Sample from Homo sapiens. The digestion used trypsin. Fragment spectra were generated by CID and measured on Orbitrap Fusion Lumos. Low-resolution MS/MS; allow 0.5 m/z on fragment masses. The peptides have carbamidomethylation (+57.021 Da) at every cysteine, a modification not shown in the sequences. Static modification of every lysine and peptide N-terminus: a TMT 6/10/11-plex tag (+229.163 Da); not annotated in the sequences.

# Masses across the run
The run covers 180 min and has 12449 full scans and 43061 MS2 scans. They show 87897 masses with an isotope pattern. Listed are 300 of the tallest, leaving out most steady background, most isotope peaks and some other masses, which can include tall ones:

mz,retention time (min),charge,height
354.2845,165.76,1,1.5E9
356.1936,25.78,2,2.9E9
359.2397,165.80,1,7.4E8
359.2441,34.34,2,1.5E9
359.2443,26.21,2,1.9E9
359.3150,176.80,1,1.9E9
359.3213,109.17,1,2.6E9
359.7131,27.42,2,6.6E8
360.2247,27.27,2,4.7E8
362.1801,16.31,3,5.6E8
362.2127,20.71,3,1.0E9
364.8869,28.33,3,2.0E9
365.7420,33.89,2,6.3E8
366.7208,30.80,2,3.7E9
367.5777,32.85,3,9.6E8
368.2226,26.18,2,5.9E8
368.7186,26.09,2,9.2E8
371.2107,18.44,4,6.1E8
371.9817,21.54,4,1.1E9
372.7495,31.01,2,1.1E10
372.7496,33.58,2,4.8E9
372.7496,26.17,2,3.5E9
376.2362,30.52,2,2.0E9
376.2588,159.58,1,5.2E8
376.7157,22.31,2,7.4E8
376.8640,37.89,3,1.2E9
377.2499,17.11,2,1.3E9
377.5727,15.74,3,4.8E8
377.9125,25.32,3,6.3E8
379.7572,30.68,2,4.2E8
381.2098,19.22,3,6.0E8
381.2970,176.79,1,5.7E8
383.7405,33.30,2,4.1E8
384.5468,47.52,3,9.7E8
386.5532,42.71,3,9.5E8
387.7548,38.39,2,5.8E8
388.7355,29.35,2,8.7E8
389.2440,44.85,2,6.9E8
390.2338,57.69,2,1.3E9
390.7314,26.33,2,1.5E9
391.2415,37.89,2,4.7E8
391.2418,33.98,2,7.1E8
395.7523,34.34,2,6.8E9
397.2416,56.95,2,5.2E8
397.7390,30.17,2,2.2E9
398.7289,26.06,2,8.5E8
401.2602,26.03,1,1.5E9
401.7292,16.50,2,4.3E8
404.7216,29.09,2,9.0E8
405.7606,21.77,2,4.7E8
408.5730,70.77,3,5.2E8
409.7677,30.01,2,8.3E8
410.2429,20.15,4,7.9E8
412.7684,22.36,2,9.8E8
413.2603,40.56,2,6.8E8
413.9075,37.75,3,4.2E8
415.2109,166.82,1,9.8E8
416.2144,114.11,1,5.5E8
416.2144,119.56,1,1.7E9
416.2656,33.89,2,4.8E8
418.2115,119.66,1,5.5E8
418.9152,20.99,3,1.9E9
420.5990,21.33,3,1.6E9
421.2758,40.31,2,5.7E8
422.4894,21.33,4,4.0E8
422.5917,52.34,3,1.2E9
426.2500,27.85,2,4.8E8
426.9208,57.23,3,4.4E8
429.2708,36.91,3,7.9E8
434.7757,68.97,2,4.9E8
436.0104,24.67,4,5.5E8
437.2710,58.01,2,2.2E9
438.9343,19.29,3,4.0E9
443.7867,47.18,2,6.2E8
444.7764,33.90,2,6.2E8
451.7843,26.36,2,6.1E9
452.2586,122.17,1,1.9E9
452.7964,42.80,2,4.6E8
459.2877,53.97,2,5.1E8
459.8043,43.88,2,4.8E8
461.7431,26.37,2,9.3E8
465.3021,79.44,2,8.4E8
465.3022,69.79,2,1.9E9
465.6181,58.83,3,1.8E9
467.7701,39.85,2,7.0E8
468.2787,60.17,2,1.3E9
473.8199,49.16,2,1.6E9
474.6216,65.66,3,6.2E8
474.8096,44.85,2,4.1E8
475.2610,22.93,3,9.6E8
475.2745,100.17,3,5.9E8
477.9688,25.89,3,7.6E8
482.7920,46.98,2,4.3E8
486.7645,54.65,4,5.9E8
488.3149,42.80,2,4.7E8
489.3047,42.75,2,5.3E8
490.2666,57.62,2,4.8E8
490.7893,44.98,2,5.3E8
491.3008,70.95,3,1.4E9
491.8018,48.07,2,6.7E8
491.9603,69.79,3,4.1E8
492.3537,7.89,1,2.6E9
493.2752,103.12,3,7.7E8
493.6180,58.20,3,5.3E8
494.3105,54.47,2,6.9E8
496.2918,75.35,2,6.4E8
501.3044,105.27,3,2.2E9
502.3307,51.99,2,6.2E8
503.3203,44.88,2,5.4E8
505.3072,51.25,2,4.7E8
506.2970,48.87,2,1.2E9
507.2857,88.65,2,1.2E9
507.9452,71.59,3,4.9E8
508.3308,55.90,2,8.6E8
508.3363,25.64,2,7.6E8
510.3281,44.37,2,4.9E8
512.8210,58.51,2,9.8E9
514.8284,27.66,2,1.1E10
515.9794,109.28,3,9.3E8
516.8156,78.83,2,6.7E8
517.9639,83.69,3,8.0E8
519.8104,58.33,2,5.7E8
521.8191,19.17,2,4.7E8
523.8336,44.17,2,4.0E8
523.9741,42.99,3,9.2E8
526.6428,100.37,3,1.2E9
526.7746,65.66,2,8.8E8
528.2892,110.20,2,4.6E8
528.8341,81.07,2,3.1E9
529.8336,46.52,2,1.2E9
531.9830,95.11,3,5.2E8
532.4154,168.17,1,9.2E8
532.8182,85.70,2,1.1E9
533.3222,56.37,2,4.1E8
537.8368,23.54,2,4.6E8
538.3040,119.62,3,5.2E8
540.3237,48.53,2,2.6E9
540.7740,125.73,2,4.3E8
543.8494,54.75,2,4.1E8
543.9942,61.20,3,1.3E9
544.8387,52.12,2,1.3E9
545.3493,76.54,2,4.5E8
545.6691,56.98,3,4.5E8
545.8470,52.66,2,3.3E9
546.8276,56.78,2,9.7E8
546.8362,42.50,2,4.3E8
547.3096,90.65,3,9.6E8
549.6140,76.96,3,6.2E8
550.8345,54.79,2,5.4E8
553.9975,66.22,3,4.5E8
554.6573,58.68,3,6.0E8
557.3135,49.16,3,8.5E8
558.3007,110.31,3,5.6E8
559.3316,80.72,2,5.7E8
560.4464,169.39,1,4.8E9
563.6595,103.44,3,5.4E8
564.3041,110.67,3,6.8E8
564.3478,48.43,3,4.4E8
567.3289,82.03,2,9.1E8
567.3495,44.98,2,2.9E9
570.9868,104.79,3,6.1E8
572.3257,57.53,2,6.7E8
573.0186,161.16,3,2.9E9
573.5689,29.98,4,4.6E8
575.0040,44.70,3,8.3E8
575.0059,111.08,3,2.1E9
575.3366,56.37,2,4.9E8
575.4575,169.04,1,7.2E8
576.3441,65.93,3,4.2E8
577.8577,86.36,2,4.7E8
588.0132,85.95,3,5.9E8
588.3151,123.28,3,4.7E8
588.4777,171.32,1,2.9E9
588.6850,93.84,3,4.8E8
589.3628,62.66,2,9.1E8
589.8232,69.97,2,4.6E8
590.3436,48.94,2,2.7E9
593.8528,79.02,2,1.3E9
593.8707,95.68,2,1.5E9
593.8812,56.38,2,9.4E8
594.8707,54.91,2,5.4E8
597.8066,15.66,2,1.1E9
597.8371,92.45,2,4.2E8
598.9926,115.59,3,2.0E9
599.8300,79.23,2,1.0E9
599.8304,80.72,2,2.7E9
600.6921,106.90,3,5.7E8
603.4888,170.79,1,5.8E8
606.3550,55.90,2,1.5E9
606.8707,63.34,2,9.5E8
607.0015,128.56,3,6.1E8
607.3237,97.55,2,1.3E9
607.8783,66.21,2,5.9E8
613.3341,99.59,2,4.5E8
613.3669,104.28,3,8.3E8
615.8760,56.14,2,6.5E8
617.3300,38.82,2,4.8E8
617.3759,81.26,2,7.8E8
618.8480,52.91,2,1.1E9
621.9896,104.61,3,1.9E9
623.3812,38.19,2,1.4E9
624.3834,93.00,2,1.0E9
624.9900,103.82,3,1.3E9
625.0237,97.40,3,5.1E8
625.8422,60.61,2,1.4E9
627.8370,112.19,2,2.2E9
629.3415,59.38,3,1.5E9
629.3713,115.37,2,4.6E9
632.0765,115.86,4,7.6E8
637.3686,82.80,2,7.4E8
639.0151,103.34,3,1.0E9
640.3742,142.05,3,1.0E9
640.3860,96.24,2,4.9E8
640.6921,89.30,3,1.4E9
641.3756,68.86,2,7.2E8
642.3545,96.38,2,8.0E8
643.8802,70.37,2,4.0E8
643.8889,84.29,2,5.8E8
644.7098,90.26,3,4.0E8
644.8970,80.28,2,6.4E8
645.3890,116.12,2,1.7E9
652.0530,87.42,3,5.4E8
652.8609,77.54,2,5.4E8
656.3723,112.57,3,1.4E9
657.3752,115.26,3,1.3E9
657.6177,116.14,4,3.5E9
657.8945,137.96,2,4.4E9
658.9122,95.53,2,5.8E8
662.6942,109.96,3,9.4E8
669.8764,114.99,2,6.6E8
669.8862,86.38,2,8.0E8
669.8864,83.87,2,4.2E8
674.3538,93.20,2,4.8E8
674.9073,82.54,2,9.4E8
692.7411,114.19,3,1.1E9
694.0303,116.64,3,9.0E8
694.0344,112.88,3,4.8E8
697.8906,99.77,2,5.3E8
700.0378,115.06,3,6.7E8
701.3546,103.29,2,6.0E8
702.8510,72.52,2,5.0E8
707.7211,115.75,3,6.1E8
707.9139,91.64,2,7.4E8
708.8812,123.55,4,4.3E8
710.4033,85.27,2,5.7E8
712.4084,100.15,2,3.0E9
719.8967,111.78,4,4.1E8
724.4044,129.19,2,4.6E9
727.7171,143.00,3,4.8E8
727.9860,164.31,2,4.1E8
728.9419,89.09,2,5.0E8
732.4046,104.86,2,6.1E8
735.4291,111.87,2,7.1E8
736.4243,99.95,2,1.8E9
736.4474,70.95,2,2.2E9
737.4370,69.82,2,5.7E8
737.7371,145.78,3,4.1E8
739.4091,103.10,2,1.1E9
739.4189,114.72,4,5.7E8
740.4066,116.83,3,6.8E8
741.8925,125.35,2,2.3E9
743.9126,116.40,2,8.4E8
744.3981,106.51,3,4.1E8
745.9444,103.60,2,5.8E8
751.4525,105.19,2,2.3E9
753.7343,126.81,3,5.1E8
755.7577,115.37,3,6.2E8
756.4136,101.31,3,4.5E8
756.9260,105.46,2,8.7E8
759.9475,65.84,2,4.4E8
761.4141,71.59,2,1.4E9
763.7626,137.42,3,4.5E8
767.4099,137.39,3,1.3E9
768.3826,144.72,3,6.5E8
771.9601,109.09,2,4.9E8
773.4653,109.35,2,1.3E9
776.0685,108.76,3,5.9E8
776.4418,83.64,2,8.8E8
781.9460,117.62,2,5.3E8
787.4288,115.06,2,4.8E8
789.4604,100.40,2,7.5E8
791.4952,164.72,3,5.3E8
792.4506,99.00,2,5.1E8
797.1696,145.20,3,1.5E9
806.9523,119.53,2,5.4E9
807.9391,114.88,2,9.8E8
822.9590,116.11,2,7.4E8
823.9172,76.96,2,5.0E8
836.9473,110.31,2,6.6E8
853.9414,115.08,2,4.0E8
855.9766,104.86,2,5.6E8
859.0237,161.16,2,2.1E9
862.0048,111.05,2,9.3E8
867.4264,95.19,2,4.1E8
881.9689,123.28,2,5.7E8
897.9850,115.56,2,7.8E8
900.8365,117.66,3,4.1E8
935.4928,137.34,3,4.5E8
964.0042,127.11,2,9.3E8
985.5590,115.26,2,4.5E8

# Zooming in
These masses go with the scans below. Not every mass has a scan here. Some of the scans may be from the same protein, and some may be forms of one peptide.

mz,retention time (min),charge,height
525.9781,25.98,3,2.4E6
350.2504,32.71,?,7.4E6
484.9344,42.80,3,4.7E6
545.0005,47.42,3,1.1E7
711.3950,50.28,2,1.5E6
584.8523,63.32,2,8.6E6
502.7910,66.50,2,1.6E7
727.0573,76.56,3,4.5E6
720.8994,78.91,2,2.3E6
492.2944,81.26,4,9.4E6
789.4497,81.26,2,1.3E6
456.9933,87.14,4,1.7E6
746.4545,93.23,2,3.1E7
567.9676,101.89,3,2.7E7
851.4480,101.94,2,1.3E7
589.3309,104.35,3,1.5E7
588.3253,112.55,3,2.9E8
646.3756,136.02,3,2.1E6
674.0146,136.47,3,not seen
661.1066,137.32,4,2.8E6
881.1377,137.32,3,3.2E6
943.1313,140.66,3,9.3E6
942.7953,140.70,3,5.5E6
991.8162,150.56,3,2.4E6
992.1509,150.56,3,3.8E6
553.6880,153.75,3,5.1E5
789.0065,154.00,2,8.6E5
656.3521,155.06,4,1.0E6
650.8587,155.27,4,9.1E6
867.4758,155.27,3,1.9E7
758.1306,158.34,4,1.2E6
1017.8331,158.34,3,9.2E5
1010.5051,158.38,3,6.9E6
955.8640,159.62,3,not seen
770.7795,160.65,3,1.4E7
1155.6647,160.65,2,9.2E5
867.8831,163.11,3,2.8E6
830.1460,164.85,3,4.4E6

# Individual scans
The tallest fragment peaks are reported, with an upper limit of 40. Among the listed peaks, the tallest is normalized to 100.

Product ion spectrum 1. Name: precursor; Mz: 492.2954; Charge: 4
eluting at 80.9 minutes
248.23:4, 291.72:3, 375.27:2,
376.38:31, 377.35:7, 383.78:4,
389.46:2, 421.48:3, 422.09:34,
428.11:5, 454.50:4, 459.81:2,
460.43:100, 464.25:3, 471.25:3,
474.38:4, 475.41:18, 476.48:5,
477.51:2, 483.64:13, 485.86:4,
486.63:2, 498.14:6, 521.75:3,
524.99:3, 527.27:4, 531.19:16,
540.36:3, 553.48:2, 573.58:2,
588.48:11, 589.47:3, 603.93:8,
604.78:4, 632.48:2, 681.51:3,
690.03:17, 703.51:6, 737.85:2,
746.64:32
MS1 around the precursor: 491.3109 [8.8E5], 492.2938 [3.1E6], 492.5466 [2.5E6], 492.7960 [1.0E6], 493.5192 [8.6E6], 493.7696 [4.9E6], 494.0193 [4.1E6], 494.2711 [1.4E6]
Fragment matches: b7+++ 460.43 | b6+++ 422.09 | b8++ 746.64 | y1+ 376.38 | y2+ 475.41 | b7++ 690.03 | b9+++ 531.19 | y3+ 588.48 | y1+ iso1 377.35 | y4+ 703.51 | y2+ iso1 476.48 | y6++ 474.38 | y3+ iso1 589.47 | b6++ 632.48
Possible peptides:
* RKEFEDDLVK: 99%
From: mRNA cap guanine-N(7) methyltransferase (RNMT, O43148)

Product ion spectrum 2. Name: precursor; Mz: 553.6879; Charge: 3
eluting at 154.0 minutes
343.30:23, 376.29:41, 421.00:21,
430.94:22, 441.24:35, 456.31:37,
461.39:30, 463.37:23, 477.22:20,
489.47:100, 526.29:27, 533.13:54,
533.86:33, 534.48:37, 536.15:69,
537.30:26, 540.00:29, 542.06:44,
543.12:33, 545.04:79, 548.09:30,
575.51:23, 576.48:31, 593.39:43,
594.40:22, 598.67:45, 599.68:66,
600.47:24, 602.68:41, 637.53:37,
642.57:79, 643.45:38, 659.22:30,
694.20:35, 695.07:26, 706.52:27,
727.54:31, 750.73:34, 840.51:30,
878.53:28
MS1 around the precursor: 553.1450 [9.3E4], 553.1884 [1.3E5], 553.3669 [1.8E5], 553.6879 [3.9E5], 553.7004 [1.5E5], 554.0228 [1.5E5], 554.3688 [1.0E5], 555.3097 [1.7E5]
Fragment matches: y5+ 593.39 | b9++ 602.68 | y4+ 456.31 | b8++ 533.86 | b5+ 727.54 | y12++ or b10++ 659.22 | precursor-H2O+++ 548.09 | b6+ 840.51 | y6+ 706.52 | b1+ or y3+ 343.30 | y5+ iso1 594.40 | b6++ 421.00 | b7++ 477.22
Possible peptides:
* LAALELILHLAPR: 99%
From: Phosphoinositide 3-kinase regulatory subunit 4 (PIK3R4, Q99570)

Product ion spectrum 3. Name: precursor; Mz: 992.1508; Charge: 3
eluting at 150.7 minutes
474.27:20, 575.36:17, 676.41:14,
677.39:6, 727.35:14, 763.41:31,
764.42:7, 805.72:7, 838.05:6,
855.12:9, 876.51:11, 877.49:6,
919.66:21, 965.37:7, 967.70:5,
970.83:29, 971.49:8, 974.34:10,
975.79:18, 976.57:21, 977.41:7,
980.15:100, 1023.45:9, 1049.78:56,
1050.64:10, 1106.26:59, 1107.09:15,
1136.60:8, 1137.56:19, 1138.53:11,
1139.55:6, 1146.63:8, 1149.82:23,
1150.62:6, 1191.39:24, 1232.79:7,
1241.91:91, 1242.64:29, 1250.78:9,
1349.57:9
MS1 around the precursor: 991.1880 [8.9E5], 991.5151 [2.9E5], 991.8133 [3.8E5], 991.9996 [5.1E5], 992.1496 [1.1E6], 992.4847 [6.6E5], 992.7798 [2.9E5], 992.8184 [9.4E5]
Fragment matches: b21-H2O++ 1241.91 | b18++ 1106.26 | b17++ 1049.78 | y7+ 763.41 | b20-H2O++ 1191.39 | b19++ 1149.82 | b15++ 919.66 | y4+ 474.27 | b9+ 1137.56 | y5+ 575.36 | y6+ 676.41 | b9+ iso1 1138.53 | y8+ 876.51 | b14++ 855.12 | b21++ 1250.78 | y9+ 1023.45 | b11+ 1349.57 | y10+ 1136.60 | b13++ 805.72 | y8+ iso1 877.49
Possible peptides:
* GAFGDMLDTPDPYVELFISTTPDSR via the M+1 peak: 90%
From: Cytosolic phospholipase A2 (PLA2G4A, P47712)

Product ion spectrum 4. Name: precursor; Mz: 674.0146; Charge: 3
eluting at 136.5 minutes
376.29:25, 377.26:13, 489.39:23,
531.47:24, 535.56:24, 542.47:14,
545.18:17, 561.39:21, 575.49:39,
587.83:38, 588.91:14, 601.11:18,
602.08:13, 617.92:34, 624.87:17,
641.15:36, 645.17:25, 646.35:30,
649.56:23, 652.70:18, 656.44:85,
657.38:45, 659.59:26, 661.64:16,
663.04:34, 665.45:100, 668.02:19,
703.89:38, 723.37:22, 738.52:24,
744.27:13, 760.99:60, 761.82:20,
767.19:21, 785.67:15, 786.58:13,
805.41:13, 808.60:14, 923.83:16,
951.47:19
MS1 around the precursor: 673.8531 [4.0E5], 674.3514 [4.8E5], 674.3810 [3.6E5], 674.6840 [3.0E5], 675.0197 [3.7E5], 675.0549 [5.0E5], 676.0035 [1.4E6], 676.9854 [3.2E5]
Fragment matches: y6+ 738.52 | y9++ 535.56 | y11++ 649.56 | b4+ 723.37 | b11++ 767.19 | b6+ 951.47 | b14++ 923.83
Possible peptides:
* TYNDIDMVTHLLAER: 50%
* DSVNCARQEAVRMVR: 10%
More than one sequence is compatible with the scan.
From: Trafficking kinesin-binding protein 2 (TRAK2, O60296), if the peptide is right

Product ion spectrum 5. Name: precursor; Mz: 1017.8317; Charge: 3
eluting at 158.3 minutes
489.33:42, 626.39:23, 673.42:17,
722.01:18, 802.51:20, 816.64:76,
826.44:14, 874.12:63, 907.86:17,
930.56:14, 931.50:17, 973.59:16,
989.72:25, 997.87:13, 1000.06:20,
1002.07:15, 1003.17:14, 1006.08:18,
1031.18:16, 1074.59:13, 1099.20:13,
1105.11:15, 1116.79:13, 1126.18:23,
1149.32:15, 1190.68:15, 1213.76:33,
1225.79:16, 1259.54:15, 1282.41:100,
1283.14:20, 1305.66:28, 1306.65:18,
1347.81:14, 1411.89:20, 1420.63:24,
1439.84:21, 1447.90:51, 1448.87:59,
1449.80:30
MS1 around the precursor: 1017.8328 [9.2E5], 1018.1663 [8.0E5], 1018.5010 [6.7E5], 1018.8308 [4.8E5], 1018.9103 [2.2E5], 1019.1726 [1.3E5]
Fragment matches: no assignments
Possible peptides: unassigned

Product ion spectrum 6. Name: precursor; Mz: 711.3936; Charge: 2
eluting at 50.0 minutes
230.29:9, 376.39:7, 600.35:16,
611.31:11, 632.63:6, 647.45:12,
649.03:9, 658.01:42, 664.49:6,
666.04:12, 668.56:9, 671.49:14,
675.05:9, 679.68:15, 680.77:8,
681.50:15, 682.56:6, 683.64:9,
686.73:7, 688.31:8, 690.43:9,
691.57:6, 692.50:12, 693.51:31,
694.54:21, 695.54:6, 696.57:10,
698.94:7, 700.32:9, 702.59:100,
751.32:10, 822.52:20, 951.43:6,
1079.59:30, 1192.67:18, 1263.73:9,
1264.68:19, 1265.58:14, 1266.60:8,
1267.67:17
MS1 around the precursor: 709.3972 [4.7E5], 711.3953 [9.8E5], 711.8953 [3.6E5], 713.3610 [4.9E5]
Fragment matches: precursor-H2O++ 702.59 | y8+ 1079.59 | y5+ 822.52 | b4+ 600.35 | b5+ 671.49 | y3-NH3+ 647.45 | y4+ 751.32 | y1+ 376.39 | y3+ 664.49 | y6+ 951.43
Possible peptides:
* LGAEASCQK: 99%
From: TATA box-binding protein-associated factor RNA polymerase I subunit C (TAF1C, Q15572)

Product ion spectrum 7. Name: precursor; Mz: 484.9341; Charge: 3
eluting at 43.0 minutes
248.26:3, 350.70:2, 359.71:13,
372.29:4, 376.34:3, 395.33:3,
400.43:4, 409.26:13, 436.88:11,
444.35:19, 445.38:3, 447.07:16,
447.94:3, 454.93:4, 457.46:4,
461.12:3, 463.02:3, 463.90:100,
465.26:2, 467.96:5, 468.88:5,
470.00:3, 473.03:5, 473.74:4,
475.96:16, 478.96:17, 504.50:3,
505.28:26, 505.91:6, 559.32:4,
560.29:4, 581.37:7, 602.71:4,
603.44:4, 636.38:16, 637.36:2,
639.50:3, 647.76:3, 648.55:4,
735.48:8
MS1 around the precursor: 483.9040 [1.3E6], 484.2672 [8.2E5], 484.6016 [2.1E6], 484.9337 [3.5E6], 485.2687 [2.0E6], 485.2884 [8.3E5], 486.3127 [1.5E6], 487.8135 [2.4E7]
Fragment matches: y8++ 505.28 | b2+ 444.35 | precursor-H2O+++ 478.96 | y5+ 636.38 | b5++ 409.26 | y7++ 436.88 | y6+ 735.48 | b3+ 581.37 | b2+ iso1 445.38 | y3+ 376.34 | y5+ iso1 637.36
Possible peptides:
* VDHHVFISNR: 99%
From: Zinc finger protein 638 (ZNF638, Q14966)

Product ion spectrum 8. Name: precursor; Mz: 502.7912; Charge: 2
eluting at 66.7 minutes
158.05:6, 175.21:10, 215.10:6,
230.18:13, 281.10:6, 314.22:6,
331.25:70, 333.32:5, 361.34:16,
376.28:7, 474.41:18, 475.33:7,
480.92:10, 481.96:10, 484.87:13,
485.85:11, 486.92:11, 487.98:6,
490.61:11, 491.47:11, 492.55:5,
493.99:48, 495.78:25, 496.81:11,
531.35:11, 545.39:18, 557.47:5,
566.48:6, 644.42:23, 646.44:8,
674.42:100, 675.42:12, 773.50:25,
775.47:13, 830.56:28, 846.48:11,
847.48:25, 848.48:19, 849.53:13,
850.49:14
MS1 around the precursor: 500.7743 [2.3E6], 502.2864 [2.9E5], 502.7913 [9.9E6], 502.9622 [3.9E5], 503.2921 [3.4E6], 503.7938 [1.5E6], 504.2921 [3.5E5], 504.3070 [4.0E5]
Fragment matches: b4+ 674.42 | y3+ 331.25 | precursor-H2O++ 493.99 | b6+ 830.56 | b5+ 773.50 | y6+ 644.42 | b2+ 474.41 | b3+ 545.39 | b1+ 361.34 | b4+ iso1 675.42 | y5+ 531.35 | y1+ 175.21 | a4+ 646.44 | b2+ iso1 475.33 | y3-NH3+ 314.22 | y2-NH3+ 215.10 | y1-NH3+ 158.05 | a1+ 333.32
Possible peptides:
* MLAEVGR: 99%
From: eEF1A lysine and N-terminal methyltransferase (METTL13, Q8N6R0)

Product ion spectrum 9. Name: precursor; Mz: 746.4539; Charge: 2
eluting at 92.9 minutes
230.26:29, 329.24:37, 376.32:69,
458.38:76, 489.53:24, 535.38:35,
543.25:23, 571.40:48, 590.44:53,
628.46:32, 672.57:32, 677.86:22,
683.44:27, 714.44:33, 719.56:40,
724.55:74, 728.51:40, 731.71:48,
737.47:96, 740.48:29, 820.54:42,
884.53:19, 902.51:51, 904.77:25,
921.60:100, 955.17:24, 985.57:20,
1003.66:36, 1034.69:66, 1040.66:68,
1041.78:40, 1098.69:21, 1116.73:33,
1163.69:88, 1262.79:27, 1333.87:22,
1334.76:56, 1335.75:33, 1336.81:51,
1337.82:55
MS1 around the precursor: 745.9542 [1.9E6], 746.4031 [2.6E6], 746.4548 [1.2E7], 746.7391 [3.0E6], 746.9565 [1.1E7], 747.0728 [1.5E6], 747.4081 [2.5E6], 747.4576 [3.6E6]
Fragment matches: y6+ 921.60 | precursor-H2O++ 737.47 | y8+ 1163.69 | b2+ 458.38 | y1+ 376.32 | y7+ 1034.69 | y3+ 590.44 | b6+ 902.51 | b3+ 571.40 | y5+ 820.54 | y4+ 719.56 | b1+ 329.24 | b7+ 1003.66 | b8+ 1116.73 | b4+ 672.57 | y2+ 489.53 | b8-H2O+ 1098.69 | b7-H2O+ 985.57 | b6-H2O+ 884.53
Possible peptides:
* VEITTETIK: 99%
From: GPI-anchor transamidase (PIGK, Q92643)

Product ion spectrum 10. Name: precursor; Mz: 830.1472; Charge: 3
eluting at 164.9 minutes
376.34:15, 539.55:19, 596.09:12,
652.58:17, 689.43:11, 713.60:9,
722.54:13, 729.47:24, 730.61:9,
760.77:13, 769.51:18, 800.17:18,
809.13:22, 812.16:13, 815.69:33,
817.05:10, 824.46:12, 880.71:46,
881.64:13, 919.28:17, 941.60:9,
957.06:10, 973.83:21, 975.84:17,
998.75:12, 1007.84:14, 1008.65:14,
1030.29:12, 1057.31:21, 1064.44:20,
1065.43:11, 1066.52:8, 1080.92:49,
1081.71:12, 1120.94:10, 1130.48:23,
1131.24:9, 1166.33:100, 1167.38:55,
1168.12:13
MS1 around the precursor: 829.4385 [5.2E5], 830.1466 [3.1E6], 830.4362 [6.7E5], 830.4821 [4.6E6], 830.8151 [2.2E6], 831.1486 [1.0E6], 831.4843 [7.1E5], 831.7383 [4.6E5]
Fragment matches: no assignments
Possible peptides: unassigned

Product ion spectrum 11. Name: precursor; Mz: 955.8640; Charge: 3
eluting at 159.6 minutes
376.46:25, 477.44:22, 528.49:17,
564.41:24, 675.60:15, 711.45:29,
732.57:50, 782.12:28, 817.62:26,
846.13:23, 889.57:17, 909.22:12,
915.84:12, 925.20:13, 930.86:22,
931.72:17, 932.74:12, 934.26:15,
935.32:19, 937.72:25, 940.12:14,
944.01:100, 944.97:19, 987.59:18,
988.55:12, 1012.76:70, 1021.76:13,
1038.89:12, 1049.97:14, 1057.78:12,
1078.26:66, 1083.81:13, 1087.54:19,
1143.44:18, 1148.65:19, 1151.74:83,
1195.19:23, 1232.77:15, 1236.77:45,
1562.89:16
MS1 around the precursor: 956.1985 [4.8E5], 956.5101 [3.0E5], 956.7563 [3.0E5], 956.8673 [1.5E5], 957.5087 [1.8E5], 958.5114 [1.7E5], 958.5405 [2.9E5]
Fragment matches: b19++ 1151.74 | b17-H2O++ 1012.76 | b18++ 1078.26 | b11++ 732.57 | b9+ 1236.77 | y4+ 711.45 | b12++ 782.12 | b13++ 817.62 | y1+ 376.46 | y3+ 564.41 | b20++ 1195.19 | b14++ 846.13 | y2+ 477.44 | y6+ 987.59 | b15++ 889.57 | b12+ 1562.89 | y9+ 1232.77 | b16++ 940.12 | b17++ 1021.76 | y6+ iso1 988.55
Possible peptides:
* FPLGSYTIQNIVAGSTYLFSTK: 90%
From: Leucyl-cystinyl aminopeptidase (LNPEP, Q9UIQ6)

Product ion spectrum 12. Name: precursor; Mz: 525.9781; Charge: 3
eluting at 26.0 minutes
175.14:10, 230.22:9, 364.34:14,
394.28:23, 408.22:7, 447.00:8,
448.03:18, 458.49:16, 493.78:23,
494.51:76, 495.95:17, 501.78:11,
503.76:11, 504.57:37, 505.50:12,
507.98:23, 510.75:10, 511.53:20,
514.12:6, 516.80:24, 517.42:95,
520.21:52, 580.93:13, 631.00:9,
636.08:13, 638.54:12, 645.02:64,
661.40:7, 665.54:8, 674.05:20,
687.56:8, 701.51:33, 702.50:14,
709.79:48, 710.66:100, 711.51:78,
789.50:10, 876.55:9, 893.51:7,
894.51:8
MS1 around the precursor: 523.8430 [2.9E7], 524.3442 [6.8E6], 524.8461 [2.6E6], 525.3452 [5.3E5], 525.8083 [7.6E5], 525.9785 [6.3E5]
Fragment matches: y4+ 517.42 | b8++ 645.02 | precursor-H2O+++ 520.21 | b9++ 701.51 | b3++ 394.28 | b4++ 458.49 | b8-H2O++ 636.08 | b7++ 580.93 | y9++ 638.54 | b5++ 501.78 | y7+ 789.50 | y1+ 175.14 | y6+ 661.40
Possible peptides:
* AKEQSGTQIR: 99%
From: Nuclease EXOG, mitochondrial (EXOG, Q9Y2C4)

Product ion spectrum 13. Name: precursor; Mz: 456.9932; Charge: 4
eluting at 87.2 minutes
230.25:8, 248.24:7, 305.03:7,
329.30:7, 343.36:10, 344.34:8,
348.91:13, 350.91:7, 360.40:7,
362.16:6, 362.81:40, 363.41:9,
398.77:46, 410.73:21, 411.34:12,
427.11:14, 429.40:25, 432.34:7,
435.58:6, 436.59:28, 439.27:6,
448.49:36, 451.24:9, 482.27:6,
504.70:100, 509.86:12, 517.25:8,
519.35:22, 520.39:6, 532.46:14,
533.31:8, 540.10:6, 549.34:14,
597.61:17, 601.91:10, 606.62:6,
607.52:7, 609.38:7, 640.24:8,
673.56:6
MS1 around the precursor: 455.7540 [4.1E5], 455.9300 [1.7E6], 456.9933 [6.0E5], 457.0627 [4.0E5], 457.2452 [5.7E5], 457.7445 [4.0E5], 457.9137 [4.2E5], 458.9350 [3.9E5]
Fragment matches: b8+++ 398.77 | y5+ 519.35 | b8++ 597.61 | b1+ 343.36 | y4+ 432.34 | b3+ 609.38 | y5+ iso1 520.39 | y12++ 673.56
Possible peptides:
* LHEFNAHDLSSVAR: 95%
From: Probable ATP-dependent RNA helicase DHX40 (DHX40, Q8IX18)

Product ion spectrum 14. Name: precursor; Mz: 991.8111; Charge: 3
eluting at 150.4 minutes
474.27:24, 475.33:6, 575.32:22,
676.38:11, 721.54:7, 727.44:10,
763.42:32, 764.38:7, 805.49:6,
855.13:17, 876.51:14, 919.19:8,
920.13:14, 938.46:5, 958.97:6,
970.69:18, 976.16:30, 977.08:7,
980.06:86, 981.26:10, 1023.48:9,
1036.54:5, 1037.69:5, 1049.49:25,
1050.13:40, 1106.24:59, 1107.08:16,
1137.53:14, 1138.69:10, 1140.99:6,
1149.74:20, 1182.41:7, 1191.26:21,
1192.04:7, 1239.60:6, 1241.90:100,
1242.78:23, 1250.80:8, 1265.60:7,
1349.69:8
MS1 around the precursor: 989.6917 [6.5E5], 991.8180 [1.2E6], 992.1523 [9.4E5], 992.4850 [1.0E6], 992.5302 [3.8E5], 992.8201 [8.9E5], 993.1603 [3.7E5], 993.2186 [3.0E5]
Fragment matches: b21-H2O++ 1241.90 | b18++ 1106.24 | y7+ 763.42 | b16++ 976.16 | b17++ 1049.49 | y4+ 474.27 | y5+ 575.32 | b20-H2O++ 1191.26 | b19++ 1149.74 | b14++ 855.13 | y8+ 876.51 | b9+ 1137.53 | y6+ 676.38 | b9+ iso1 1138.69 | y9+ 1023.48 | y16++ 919.19 | b11+ 1349.69 | b21++ 1250.80 | y11+ 1265.60 | b13++ 805.49 | y4+ iso1 475.33 | b8+ 1036.54
Possible peptides:
* GAFGDMLDTPDPYVELFISTTPDSR: 90%
From: Cytosolic phospholipase A2 (PLA2G4A, P47712)

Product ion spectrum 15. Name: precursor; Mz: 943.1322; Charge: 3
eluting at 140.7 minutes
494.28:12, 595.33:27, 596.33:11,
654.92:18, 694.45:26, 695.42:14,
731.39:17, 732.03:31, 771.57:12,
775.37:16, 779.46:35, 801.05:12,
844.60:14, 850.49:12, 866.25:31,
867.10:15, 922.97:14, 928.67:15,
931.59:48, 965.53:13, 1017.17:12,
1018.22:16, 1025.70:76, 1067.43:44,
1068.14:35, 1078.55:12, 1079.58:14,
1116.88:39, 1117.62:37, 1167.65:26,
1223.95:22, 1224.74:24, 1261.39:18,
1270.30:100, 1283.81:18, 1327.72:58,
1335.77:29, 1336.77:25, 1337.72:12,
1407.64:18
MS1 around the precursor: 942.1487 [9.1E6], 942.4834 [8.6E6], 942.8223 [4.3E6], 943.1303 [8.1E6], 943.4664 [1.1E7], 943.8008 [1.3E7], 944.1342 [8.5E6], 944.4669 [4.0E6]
Fragment matches: b15++ 931.59 | b18++ 1067.43 | b19++ 1116.88 | b14-H2O++ 866.25 | y5+ 595.33 | y6+ 694.45 | y6+ iso1 695.42 | y9+ 965.53 | y10+ 1078.55 | y8+ 850.49 | y4+ 494.28 | b5+ 771.57 | y5+ iso1 596.33
Possible peptides:
* AENVQSCDTQVSSLLDGVVTMTSR via the M+1 peak: 85%
From: A-kinase anchor protein 9 (AKAP9, Q99996)

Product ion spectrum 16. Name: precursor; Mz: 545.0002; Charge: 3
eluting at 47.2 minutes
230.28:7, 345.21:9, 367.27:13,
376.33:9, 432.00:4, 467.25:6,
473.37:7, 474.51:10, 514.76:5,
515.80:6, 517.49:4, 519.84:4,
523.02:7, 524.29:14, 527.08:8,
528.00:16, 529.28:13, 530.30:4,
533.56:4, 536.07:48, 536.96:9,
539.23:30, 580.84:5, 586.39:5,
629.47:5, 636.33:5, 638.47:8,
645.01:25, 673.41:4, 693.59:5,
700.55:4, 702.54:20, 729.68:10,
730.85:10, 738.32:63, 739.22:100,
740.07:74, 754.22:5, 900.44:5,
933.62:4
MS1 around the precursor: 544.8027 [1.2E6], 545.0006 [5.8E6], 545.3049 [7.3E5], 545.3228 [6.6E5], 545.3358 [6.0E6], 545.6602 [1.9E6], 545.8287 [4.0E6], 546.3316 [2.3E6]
Fragment matches: precursor-H2O+++ 539.23 | y7++ 645.01 | y5++ 524.29 | y2++ 367.27 | b1+ 345.21 | y1+ 376.33 | b2+ 473.37 | y4++ 467.25 | b7++ 629.47 | b6+ 900.44 | b3+ 586.39 | y6++ 580.84 | y3++ 432.00 | b4+ 700.55 | y4+ 933.62
Possible peptides:
* DQINAEKK: 99%
From: Zinc finger protein 638 (ZNF638, Q14966)

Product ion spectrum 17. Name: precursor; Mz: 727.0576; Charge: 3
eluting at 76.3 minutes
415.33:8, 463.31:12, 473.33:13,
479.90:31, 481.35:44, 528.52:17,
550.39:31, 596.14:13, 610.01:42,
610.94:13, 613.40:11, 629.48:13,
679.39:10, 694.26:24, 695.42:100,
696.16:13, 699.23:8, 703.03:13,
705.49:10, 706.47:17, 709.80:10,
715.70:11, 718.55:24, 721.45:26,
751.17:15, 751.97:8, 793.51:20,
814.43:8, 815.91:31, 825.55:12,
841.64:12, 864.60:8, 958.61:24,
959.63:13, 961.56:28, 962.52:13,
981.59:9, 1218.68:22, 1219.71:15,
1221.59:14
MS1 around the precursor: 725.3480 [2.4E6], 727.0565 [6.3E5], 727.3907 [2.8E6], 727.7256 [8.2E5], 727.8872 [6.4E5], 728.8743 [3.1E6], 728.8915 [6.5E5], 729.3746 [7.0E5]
Fragment matches: y7++ 481.35 | b8++ 610.01 | y3+ 550.39 | b6++ 479.90 | b12++ 815.91 | y7+ 961.56 | precursor-H2O+++ 721.45 | b6+ 958.61 | b10++ 694.26 | b8+ 1218.68 | y5+ 793.51 | b7++ 528.52 | b8+ iso1 1219.71 | b11++ 751.17 | y9+ 1221.59 | y7+ iso1 962.52 | b6+ iso1 959.63 | y2+ 463.31 | y4+ 679.39 | y6+ 864.60 | b5++ 415.33
Possible peptides:
* RMQALEPYPANESSK: 99%
From: mRNA cap guanine-N(7) methyltransferase (RNMT, O43148)

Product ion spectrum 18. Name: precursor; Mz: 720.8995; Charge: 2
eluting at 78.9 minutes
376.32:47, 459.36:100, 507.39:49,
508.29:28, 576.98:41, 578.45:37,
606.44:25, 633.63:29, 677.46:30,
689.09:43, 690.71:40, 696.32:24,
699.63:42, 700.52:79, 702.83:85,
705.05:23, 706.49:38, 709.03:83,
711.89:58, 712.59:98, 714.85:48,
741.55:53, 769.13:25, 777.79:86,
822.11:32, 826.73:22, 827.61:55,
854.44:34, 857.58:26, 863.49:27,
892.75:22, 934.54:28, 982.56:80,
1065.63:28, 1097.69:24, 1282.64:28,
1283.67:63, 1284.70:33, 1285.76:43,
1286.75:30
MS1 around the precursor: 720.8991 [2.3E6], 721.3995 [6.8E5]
Fragment matches: b2+ 459.36 | y6+ 982.56 | b4+ 700.52 | precursor-H2O++ 711.89 | y4+ 741.55 | y2+ 507.39 | y1+ 376.32 | y3+ 578.45 | y5+ 854.44 | b7+ 1065.63 | b6+ 934.54 | b5+ 863.49 | y7+ 1097.69
Possible peptides:
* NDQIYAMK: 99%
From: Protein kinase C zeta type (PRKCZ, Q05513)

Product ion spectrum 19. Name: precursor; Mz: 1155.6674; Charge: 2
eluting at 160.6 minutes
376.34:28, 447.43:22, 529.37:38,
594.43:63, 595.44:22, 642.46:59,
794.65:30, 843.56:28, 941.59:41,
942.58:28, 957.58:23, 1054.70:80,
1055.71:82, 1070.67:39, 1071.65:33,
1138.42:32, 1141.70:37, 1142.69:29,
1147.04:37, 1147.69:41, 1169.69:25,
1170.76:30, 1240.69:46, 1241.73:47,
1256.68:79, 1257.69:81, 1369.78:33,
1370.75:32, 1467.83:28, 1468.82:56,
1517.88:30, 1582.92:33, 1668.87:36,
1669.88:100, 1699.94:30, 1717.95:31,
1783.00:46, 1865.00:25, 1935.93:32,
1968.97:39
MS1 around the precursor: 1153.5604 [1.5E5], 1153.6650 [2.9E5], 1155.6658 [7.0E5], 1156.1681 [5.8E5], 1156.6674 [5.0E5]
Fragment matches: y7+ 1054.70 | b10+ 1256.68 | y3+ 594.43 | b3+ 642.46 | y9+ 1240.69 | y6+ 941.59 | b8+ 1070.67 | b2+ 529.37 | b9+ 1141.70 | precursor-H2O++ 1147.04 | y14+ 1668.87 | b11+ 1369.78 | b8+ iso1 1071.65 | b11+ iso1 1370.75 | y5+ 794.65 | b14-NH3+ 1699.94 | b9+ iso1 1142.69 | b5+ 843.56 | y12+ 1467.83 | y6+ iso1 942.58 | y1+ 376.34 | y8+ 1169.69 | b7+ 957.58 | y3+ iso1 595.44 | y2+ 447.43
Possible peptides:
* LWISNGGLADIFTVFAK: 99%
From: Very long-chain specific acyl-CoA dehydrogenase, mitochondrial (ACADVL, P49748)

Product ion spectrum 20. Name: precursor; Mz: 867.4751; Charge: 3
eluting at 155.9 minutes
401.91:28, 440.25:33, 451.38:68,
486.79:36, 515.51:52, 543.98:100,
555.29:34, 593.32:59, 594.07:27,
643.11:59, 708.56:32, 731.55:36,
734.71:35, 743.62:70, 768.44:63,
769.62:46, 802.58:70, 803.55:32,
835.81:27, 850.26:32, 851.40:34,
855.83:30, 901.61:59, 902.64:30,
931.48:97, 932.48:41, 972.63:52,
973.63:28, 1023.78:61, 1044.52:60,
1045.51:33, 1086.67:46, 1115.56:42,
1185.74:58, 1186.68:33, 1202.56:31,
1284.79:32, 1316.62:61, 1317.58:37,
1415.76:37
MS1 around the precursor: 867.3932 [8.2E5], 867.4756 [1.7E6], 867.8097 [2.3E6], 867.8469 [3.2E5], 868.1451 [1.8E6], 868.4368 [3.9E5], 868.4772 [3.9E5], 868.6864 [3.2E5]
Fragment matches: y16+++ or b10++ 543.98 | y8+ 931.48 | b6+ 802.58 | b14++ 743.62 | y7+ 768.44 | b19++ 1023.78 | y12+ 1316.62 | y9+ 1044.52 | b12++ 643.11 | b7+ 901.61 | b11+ 1185.74 | b8+ 972.63 | b10+ 1086.67 | y10+ 1115.56 | y8+ iso1 932.48 | y13+ 1415.76 | y12+ iso1 1317.58 | b5+ 731.55 | b14-H2O++ 734.71 | y5+ 555.29 | y4+ 440.25 | y9+ iso1 1045.51 | b11+ iso1 1186.68 | b6+ iso1 803.55 | b12+ 1284.79 | y13++ 708.56 | y11+ 1202.56 | b7+ iso1 902.64 | b6++ 401.91 | b8+ iso1 973.63 | b16++ 835.81
Possible peptides:
* FGLALAVAGGVVNSALYNVDAGHR: 99%
From: Prohibitin 1 (PHB1, P35232)

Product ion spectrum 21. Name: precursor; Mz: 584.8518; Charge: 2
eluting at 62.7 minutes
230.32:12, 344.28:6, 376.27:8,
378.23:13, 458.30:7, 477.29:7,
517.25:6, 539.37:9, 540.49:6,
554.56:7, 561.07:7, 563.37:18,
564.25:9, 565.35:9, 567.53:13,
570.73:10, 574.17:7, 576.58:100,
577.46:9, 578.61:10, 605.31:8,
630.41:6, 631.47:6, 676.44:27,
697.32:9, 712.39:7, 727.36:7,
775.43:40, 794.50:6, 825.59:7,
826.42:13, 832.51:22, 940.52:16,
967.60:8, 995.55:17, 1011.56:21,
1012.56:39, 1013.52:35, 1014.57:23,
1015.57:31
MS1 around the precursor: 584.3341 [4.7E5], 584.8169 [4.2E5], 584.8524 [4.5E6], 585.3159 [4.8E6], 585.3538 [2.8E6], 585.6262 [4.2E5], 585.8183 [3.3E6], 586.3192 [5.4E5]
Fragment matches: no assignments
Possible peptides: no peptide assigned

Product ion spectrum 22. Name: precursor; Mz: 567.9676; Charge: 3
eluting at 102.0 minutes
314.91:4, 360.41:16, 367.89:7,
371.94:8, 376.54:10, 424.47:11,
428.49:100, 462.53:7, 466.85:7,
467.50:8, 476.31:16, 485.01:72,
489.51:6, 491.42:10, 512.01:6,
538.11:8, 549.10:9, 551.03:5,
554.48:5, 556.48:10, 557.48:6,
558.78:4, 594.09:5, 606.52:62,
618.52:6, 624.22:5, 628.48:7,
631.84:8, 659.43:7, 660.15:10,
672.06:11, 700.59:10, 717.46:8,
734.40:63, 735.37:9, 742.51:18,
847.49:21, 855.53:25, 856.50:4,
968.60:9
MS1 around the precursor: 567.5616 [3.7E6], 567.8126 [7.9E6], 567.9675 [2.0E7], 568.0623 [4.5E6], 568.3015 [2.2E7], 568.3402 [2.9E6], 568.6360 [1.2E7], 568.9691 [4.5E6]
Fragment matches: b6++ 428.49 | b7++ 485.01 | y6+ 734.40 | b9++ 606.52 | b6+ 855.53 | y7+ 847.49 | b5+ 742.51 | y3+ 360.41 | y7++ 424.47 | b10++ 672.06 | b11++ 700.59 | y4+ 491.42 | y6+ iso1 735.37 | b7+ 968.60 | b8++ 549.10 | y9++ 538.11 | y6++ 367.89 | b4+ 628.48 | b6+ iso1 856.50
Possible peptides:
* QQAANLLQDMGQR: 99%
From: Cyclin-T1 (CCNT1, O60563)

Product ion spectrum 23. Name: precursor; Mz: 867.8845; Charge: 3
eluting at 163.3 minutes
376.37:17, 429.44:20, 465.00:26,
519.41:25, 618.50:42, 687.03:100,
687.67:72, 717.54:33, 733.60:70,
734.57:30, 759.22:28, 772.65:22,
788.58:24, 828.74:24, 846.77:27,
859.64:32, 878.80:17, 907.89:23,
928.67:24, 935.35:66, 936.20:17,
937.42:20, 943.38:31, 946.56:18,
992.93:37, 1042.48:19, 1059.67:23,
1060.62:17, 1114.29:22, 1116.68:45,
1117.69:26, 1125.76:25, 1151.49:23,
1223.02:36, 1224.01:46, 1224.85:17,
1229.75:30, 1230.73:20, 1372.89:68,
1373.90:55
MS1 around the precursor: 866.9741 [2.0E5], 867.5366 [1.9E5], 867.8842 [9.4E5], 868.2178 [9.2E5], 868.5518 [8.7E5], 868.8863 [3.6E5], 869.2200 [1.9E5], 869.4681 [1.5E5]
Fragment matches: y9++ 687.03 | y9+ 1372.89 | y9+ iso1 1373.90 | b8+ 1116.68 | y6+ 859.64 | b9+ 1229.75 | b8+ iso1 1117.69 | y17++ 1151.49 | y5+ 772.65 | b9+ iso1 1230.73 | y1+ 376.37
Possible peptides:
* AGRIPEQILGKVSIAVIK + a sodium ion in place of a proton (+21.982 Da) (site open): 40%
From: Dual specificity mitogen-activated protein kinase kinase 1 (MAP2K1, Q02750), if the peptide is right

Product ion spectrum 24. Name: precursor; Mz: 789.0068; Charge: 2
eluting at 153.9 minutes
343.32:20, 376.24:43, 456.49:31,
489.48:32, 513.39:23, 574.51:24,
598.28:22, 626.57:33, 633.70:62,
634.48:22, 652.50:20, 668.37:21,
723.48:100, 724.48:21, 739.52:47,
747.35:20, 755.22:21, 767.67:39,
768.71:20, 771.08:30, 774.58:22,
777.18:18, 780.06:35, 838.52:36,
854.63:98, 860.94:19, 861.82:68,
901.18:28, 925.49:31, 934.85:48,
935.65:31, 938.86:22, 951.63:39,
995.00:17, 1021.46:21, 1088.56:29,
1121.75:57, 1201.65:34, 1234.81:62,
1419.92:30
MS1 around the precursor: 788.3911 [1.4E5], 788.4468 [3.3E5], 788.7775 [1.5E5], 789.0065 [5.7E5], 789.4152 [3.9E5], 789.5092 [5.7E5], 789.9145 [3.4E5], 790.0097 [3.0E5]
Fragment matches: y4+ 723.48 | b6+ 854.63 | y9+ 1234.81 | y8+ 1121.75 | b5+ 739.52 | y1+ 376.24 | y6+ 951.63 | y5+ 838.52 | precursor-H2O++ 780.06 | b9+ 1201.65 | b4+ 626.57 | y2+ 489.48 | b7+ 925.49 | b2+ 456.49 | b8+ 1088.56 | b3+ 513.39 | y4+ iso1 724.48 | y3+ 652.50 | b1+ 343.32
Possible peptides:
* ILGLLDAYLK: 99%
From: Elongation factor 1-gamma (EEF1G, P26641)

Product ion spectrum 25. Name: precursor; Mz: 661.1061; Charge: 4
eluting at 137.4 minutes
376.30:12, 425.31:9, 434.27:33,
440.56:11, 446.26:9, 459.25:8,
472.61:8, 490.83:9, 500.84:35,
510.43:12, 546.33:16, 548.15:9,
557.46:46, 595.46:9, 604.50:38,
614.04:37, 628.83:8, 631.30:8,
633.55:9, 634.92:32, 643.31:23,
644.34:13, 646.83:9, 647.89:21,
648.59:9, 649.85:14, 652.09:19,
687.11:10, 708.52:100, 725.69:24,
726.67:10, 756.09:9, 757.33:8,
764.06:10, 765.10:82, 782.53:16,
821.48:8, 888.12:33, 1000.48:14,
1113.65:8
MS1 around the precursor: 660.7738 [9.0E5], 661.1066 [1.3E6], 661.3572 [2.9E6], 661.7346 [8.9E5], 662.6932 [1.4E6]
Fragment matches: y9++ 708.52 | y10++ 765.10 | b8++ 557.46 | b9++ 614.04 | b7++ 500.84 | y5++ 434.27 | b13++ 888.12 | y8++ 634.92 | b7+ 1000.48 | y1+ 376.30 | y10+++ 510.43 | y3+ 633.55 | y6++ 490.83 | y11+++ 548.15 | y10-H2O++ 756.09 | y11++ 821.48 | b8+ 1113.65 | y9+++ 472.61
Possible peptides:
* IEGEVNEILFCQLHPEQK: 99%
From: eEF1A lysine and N-terminal methyltransferase (METTL13, Q8N6R0)

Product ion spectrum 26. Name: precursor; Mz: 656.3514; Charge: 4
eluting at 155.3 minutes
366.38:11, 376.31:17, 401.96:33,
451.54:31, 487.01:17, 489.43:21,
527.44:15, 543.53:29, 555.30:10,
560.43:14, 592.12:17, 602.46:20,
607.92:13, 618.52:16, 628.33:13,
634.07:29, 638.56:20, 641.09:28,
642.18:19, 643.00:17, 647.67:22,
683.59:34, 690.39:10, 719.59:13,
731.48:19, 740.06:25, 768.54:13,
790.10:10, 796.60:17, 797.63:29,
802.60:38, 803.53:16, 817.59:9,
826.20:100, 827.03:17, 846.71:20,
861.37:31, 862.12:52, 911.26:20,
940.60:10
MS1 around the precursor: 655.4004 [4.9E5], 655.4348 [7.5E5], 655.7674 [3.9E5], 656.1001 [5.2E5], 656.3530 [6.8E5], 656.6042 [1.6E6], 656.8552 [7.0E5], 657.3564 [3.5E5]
Fragment matches: y16++ 826.20 | b6+ 802.60 | b6++ 401.96 | y17++ 861.37 | b7++ 451.54 | b12-H2O++ 634.07 | y15++ 797.63 | y18++ 911.26 | b5+ 731.48 | b4+ 618.52 | b6+ iso1 803.53 | y18+++ 607.92 | y13++ 719.59
Possible peptides:
* FGLALAVAGGVVNSALYNVDAGHR and a sodium ion in place of a proton (+21.982 Da), position not fixed by the fragments: 40%
From: Prohibitin 1 (PHB1, P35232), if the peptide is right

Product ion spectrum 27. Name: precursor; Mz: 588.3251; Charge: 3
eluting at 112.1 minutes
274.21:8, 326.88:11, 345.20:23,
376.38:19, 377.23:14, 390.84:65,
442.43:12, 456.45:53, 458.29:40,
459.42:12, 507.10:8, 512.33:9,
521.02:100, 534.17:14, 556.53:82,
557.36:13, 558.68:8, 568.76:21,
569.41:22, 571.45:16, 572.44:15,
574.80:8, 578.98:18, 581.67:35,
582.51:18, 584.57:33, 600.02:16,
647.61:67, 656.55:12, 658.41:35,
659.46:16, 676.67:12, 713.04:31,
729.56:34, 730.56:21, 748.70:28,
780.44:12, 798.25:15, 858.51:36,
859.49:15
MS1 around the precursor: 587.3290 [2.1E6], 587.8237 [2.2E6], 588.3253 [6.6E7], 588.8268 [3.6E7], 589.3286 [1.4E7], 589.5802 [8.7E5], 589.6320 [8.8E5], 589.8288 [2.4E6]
Fragment matches: b10++ 521.02 | b11++ or b4+ 556.53 | b9++ 456.45 | y12++ 568.76 | y6++ 326.88
Possible peptides:
* AVGVAGVAGEAGPPPER: 60%
From: DENN domain-containing protein 2B (DENND2B, P78524), if the peptide is right

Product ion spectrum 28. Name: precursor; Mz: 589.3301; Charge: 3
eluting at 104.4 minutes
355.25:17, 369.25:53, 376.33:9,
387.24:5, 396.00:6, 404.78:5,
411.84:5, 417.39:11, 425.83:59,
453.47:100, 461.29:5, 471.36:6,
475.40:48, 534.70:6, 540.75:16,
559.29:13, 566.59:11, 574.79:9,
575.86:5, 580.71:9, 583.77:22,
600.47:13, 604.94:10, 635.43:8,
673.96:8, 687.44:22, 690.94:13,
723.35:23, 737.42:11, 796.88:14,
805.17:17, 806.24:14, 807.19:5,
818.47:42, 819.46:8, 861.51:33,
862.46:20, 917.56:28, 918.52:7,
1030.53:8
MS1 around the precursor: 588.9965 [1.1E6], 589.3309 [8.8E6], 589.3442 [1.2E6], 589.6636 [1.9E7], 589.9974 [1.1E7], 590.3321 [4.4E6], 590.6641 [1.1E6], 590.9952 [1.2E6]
Fragment matches: b5++ 453.47 | y7+ 861.51 | b10++ 723.35 | y7+ iso1 862.46 | b11++ 796.88 | b7++ 566.59 | y5+ 635.43 | b4++ 396.00 | b2+ 471.36
Possible peptides:
* QIYRDPETLVFR: 95%
From: TATA box-binding protein-associated factor RNA polymerase I subunit C (TAF1C, Q15572)

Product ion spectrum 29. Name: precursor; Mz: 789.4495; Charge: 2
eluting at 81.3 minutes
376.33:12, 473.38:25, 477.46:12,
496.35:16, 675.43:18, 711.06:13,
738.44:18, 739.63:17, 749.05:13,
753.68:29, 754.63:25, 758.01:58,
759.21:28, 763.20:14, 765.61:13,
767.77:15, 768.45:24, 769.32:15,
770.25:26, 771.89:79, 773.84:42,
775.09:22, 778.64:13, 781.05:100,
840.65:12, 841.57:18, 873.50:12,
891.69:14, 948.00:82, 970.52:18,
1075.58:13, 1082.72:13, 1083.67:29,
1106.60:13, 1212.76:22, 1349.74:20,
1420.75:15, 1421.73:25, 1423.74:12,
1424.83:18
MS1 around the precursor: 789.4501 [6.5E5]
Fragment matches: y4+ 753.68 | b7-H2O+ 1083.67 | b4+ 738.44 | b2+ 496.35 | y7+ 1082.72 | y1+ 376.33 | y5+ 840.65 | y2+ 477.46
Possible peptides:
* HEIESLYTK: 99%
From: Serine/threonine-protein kinase WNK1 (WNK1, Q9H4A3)

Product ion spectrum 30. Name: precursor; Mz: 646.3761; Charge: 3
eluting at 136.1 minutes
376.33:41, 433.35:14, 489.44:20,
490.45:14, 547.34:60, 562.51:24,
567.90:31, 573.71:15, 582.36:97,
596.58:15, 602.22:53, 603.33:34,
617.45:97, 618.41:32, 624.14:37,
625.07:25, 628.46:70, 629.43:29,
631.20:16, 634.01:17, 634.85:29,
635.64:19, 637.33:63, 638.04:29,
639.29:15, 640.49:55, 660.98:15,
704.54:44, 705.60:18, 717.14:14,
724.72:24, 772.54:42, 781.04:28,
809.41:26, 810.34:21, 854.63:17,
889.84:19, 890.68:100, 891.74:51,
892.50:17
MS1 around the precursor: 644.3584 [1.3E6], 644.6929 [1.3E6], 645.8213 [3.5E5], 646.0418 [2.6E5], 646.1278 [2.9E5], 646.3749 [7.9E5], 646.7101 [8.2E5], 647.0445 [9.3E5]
Fragment matches: y7++ 547.34 | precursor-H2O+++ 640.49 | y3+ or b3+ 602.22 | b12-H2O++ 772.54 | y1+ 376.33 | b11++ or y11++ 724.72
Possible peptides:
* MQLADGIFETLIK: 55%
* CVEQKTDALGK via the M+1 peak: 5%
More than one sequence is compatible with the scan.
From: Centrosome-associated protein 350 (CEP350, Q5VT06), if the peptide is right

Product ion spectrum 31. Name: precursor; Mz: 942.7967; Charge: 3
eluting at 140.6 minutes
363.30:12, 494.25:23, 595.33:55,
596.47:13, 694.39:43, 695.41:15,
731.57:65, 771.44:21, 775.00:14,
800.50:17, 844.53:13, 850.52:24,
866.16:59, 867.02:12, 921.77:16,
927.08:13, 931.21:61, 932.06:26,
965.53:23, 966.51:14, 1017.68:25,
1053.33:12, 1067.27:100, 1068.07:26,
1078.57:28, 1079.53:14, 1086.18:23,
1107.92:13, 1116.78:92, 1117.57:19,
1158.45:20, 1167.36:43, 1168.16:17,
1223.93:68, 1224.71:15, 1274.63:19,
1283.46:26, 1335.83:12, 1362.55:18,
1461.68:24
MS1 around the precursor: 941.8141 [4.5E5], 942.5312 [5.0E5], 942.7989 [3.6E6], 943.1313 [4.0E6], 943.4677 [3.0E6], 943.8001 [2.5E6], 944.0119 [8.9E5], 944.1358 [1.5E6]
Fragment matches: b18++ 1067.27 | b19++ 1116.78 | b21-H2O++ 1223.93 | b11++ 731.57 | b15++ 931.21 | b14-H2O++ 866.16 | y5+ 595.33 | b20++ 1167.36 | y6+ 694.39 | y10+ 1078.57 | b22++ 1283.46 | b17++ 1017.68 | y8+ 850.52 | b11+ 1461.68 | y9+ 965.53 | y4+ 494.25 | b5+ 771.44 | b10+ 1362.55 | y6+ iso1 695.41 | y9+ iso1 966.51 | b12++ 775.00 | y10+ iso1 1079.53 | y5+ iso1 596.47 | y3+ 363.30
Possible peptides:
* AENVQSCDTQVSSLLDGVVTMTSR: 90%
From: A-kinase anchor protein 9 (AKAP9, Q99996)

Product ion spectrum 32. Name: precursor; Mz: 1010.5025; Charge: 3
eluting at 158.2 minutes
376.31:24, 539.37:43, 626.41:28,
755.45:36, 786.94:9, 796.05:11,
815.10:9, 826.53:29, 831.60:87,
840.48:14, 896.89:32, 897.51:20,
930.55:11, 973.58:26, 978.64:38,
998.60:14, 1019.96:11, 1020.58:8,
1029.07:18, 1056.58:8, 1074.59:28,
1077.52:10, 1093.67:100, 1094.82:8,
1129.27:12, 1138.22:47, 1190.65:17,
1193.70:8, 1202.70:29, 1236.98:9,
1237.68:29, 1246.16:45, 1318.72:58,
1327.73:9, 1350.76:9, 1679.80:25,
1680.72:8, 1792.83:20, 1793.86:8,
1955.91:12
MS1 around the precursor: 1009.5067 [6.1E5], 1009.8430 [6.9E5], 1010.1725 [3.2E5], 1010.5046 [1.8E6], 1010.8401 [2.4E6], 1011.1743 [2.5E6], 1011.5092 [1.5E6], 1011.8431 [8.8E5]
Fragment matches: b18-H2O++ 1093.67 | b14-H2O++ 831.60 | b22-H2O++ 1318.72 | b19++ 1138.22 | b21++ 1246.16 | y2+ 539.37 | b16++ 978.64 | y4+ 755.45 | b15++ 896.89 | y8+ 1237.68 | y5+ 826.53 | b20++ 1202.70 | y7+ 1074.59 | y3+ 626.41 | y6+ 973.58 | b14+ 1679.80 | y1+ 376.31 | b15+ 1792.83 | b17++ 1029.07 | b9+ 1190.65 | b14++ 840.48 | b16+ 1955.91 | b19-H2O++ 1129.27 | b7+ 930.55 | b17-H2O++ 1019.96 | b13-H2O++ 796.05 | b8+ 1077.52 | b21-H2O++ 1236.98 | b22++ 1327.73 | y9+ 1350.76 | b20-H2O++ 1193.70 | b14+ iso1 1680.72 | b15+ iso1 1793.86 | y7-H2O+ 1056.58
Possible peptides:
* SGDLAEQFLDDSTALYTFAESYK: 99%
From: Pleckstrin-2 (PLEK2, Q9NYT0)

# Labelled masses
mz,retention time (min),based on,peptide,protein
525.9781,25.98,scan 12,AKEQSGTQIR,EXOG
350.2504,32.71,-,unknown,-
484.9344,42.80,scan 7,VDHHVFISNR,ZNF638
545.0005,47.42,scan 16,DQINAEKK,ZNF638
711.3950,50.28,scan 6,LGAEASCQK,TAF1C
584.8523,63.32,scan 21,unknown,-
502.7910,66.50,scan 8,MLAEVGR,METTL13
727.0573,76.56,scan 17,RMQALEPYPANESSK,RNMT
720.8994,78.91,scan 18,NDQIYAMK,PRKCZ
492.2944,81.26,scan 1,RKEFEDDLVK,RNMT
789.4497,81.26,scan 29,HEIESLYTK,WNK1
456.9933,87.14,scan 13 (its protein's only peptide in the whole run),LHEFNAHDLSSVAR,DHX40 (rests on one peptide)
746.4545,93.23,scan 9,VEITTETIK,PIGK
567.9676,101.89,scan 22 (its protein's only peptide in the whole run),QQAANLLQDMGQR,CCNT1 (rests on one peptide)
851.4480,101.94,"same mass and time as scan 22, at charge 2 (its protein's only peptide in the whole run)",QQAANLLQDMGQR,CCNT1 (rests on one peptide)
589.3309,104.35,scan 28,QIYRDPETLVFR,TAF1C
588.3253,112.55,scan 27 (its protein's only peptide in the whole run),AVGVAGVAGEAGPPPER (uncertain),"DENND2B, if the peptide is right (rests on one peptide)"
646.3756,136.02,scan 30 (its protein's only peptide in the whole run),MQLADGIFETLIK (uncertain),"CEP350, if the peptide is right (rests on one peptide)"
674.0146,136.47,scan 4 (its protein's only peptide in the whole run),TYNDIDMVTHLLAER (uncertain),"TRAK2, if the peptide is right (rests on one peptide)"
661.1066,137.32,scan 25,IEGEVNEILFCQLHPEQK,METTL13
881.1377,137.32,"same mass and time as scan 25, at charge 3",IEGEVNEILFCQLHPEQK,METTL13
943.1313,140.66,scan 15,AENVQSCDTQVSSLLDGVVTMTSR via the M+1 peak,AKAP9
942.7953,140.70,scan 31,AENVQSCDTQVSSLLDGVVTMTSR,AKAP9
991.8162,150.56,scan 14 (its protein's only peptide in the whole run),GAFGDMLDTPDPYVELFISTTPDSR,PLA2G4A (rests on one peptide)
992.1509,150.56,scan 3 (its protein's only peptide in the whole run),GAFGDMLDTPDPYVELFISTTPDSR via the M+1 peak,PLA2G4A (rests on one peptide)
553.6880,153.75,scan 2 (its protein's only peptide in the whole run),LAALELILHLAPR,PIK3R4 (rests on one peptide)
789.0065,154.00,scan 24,ILGLLDAYLK,EEF1G
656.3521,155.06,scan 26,FGLALAVAGGVVNSALYNVDAGHR + a sodium ion in place of a proton (+21.982 Da) (site open) (only a guess),"PHB1, if the peptide is right"
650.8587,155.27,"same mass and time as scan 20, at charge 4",FGLALAVAGGVVNSALYNVDAGHR,PHB1
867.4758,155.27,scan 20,FGLALAVAGGVVNSALYNVDAGHR,PHB1
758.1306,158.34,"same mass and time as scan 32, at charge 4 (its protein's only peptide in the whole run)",SGDLAEQFLDDSTALYTFAESYK,PLEK2 (rests on one peptide)
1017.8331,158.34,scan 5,unknown,-
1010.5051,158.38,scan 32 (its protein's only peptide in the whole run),SGDLAEQFLDDSTALYTFAESYK,PLEK2 (rests on one peptide)
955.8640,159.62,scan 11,FPLGSYTIQNIVAGSTYLFSTK,LNPEP
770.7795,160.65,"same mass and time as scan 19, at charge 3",LWISNGGLADIFTVFAK,ACADVL
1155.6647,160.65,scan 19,LWISNGGLADIFTVFAK,ACADVL
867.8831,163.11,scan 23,AGRIPEQILGKVSIAVIK with a sodium ion in place of a proton (+21.982 Da) (unlocalised) (only a guess),"MAP2K1, if the peptide is right"
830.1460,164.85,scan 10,unknown,-

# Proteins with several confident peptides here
- Scans 1 and 17: 2 peptides of mRNA cap guanine-N(7) methyltransferase (RNMT, O43148). These scans cover residues 59-68 and 414-428 of its 476 residues.
- Scans 6 and 28: 2 peptides of TATA box-binding protein-associated factor RNA polymerase I subunit C (TAF1C, Q15572). These scans cover residues 372-383 and 426-434 of its 869 residues.
- Scans 7 and 16: 2 peptides of Zinc finger protein 638 (ZNF638, Q14966). These scans cover residues 1034-1043 and 1424-1431 of its 1978 residues.
- Scans 8 and 25: 2 peptides of eEF1A lysine and N-terminal methyltransferase (METTL13, Q8N6R0). These scans cover residues 142-148 and 642-659 of its 699 residues.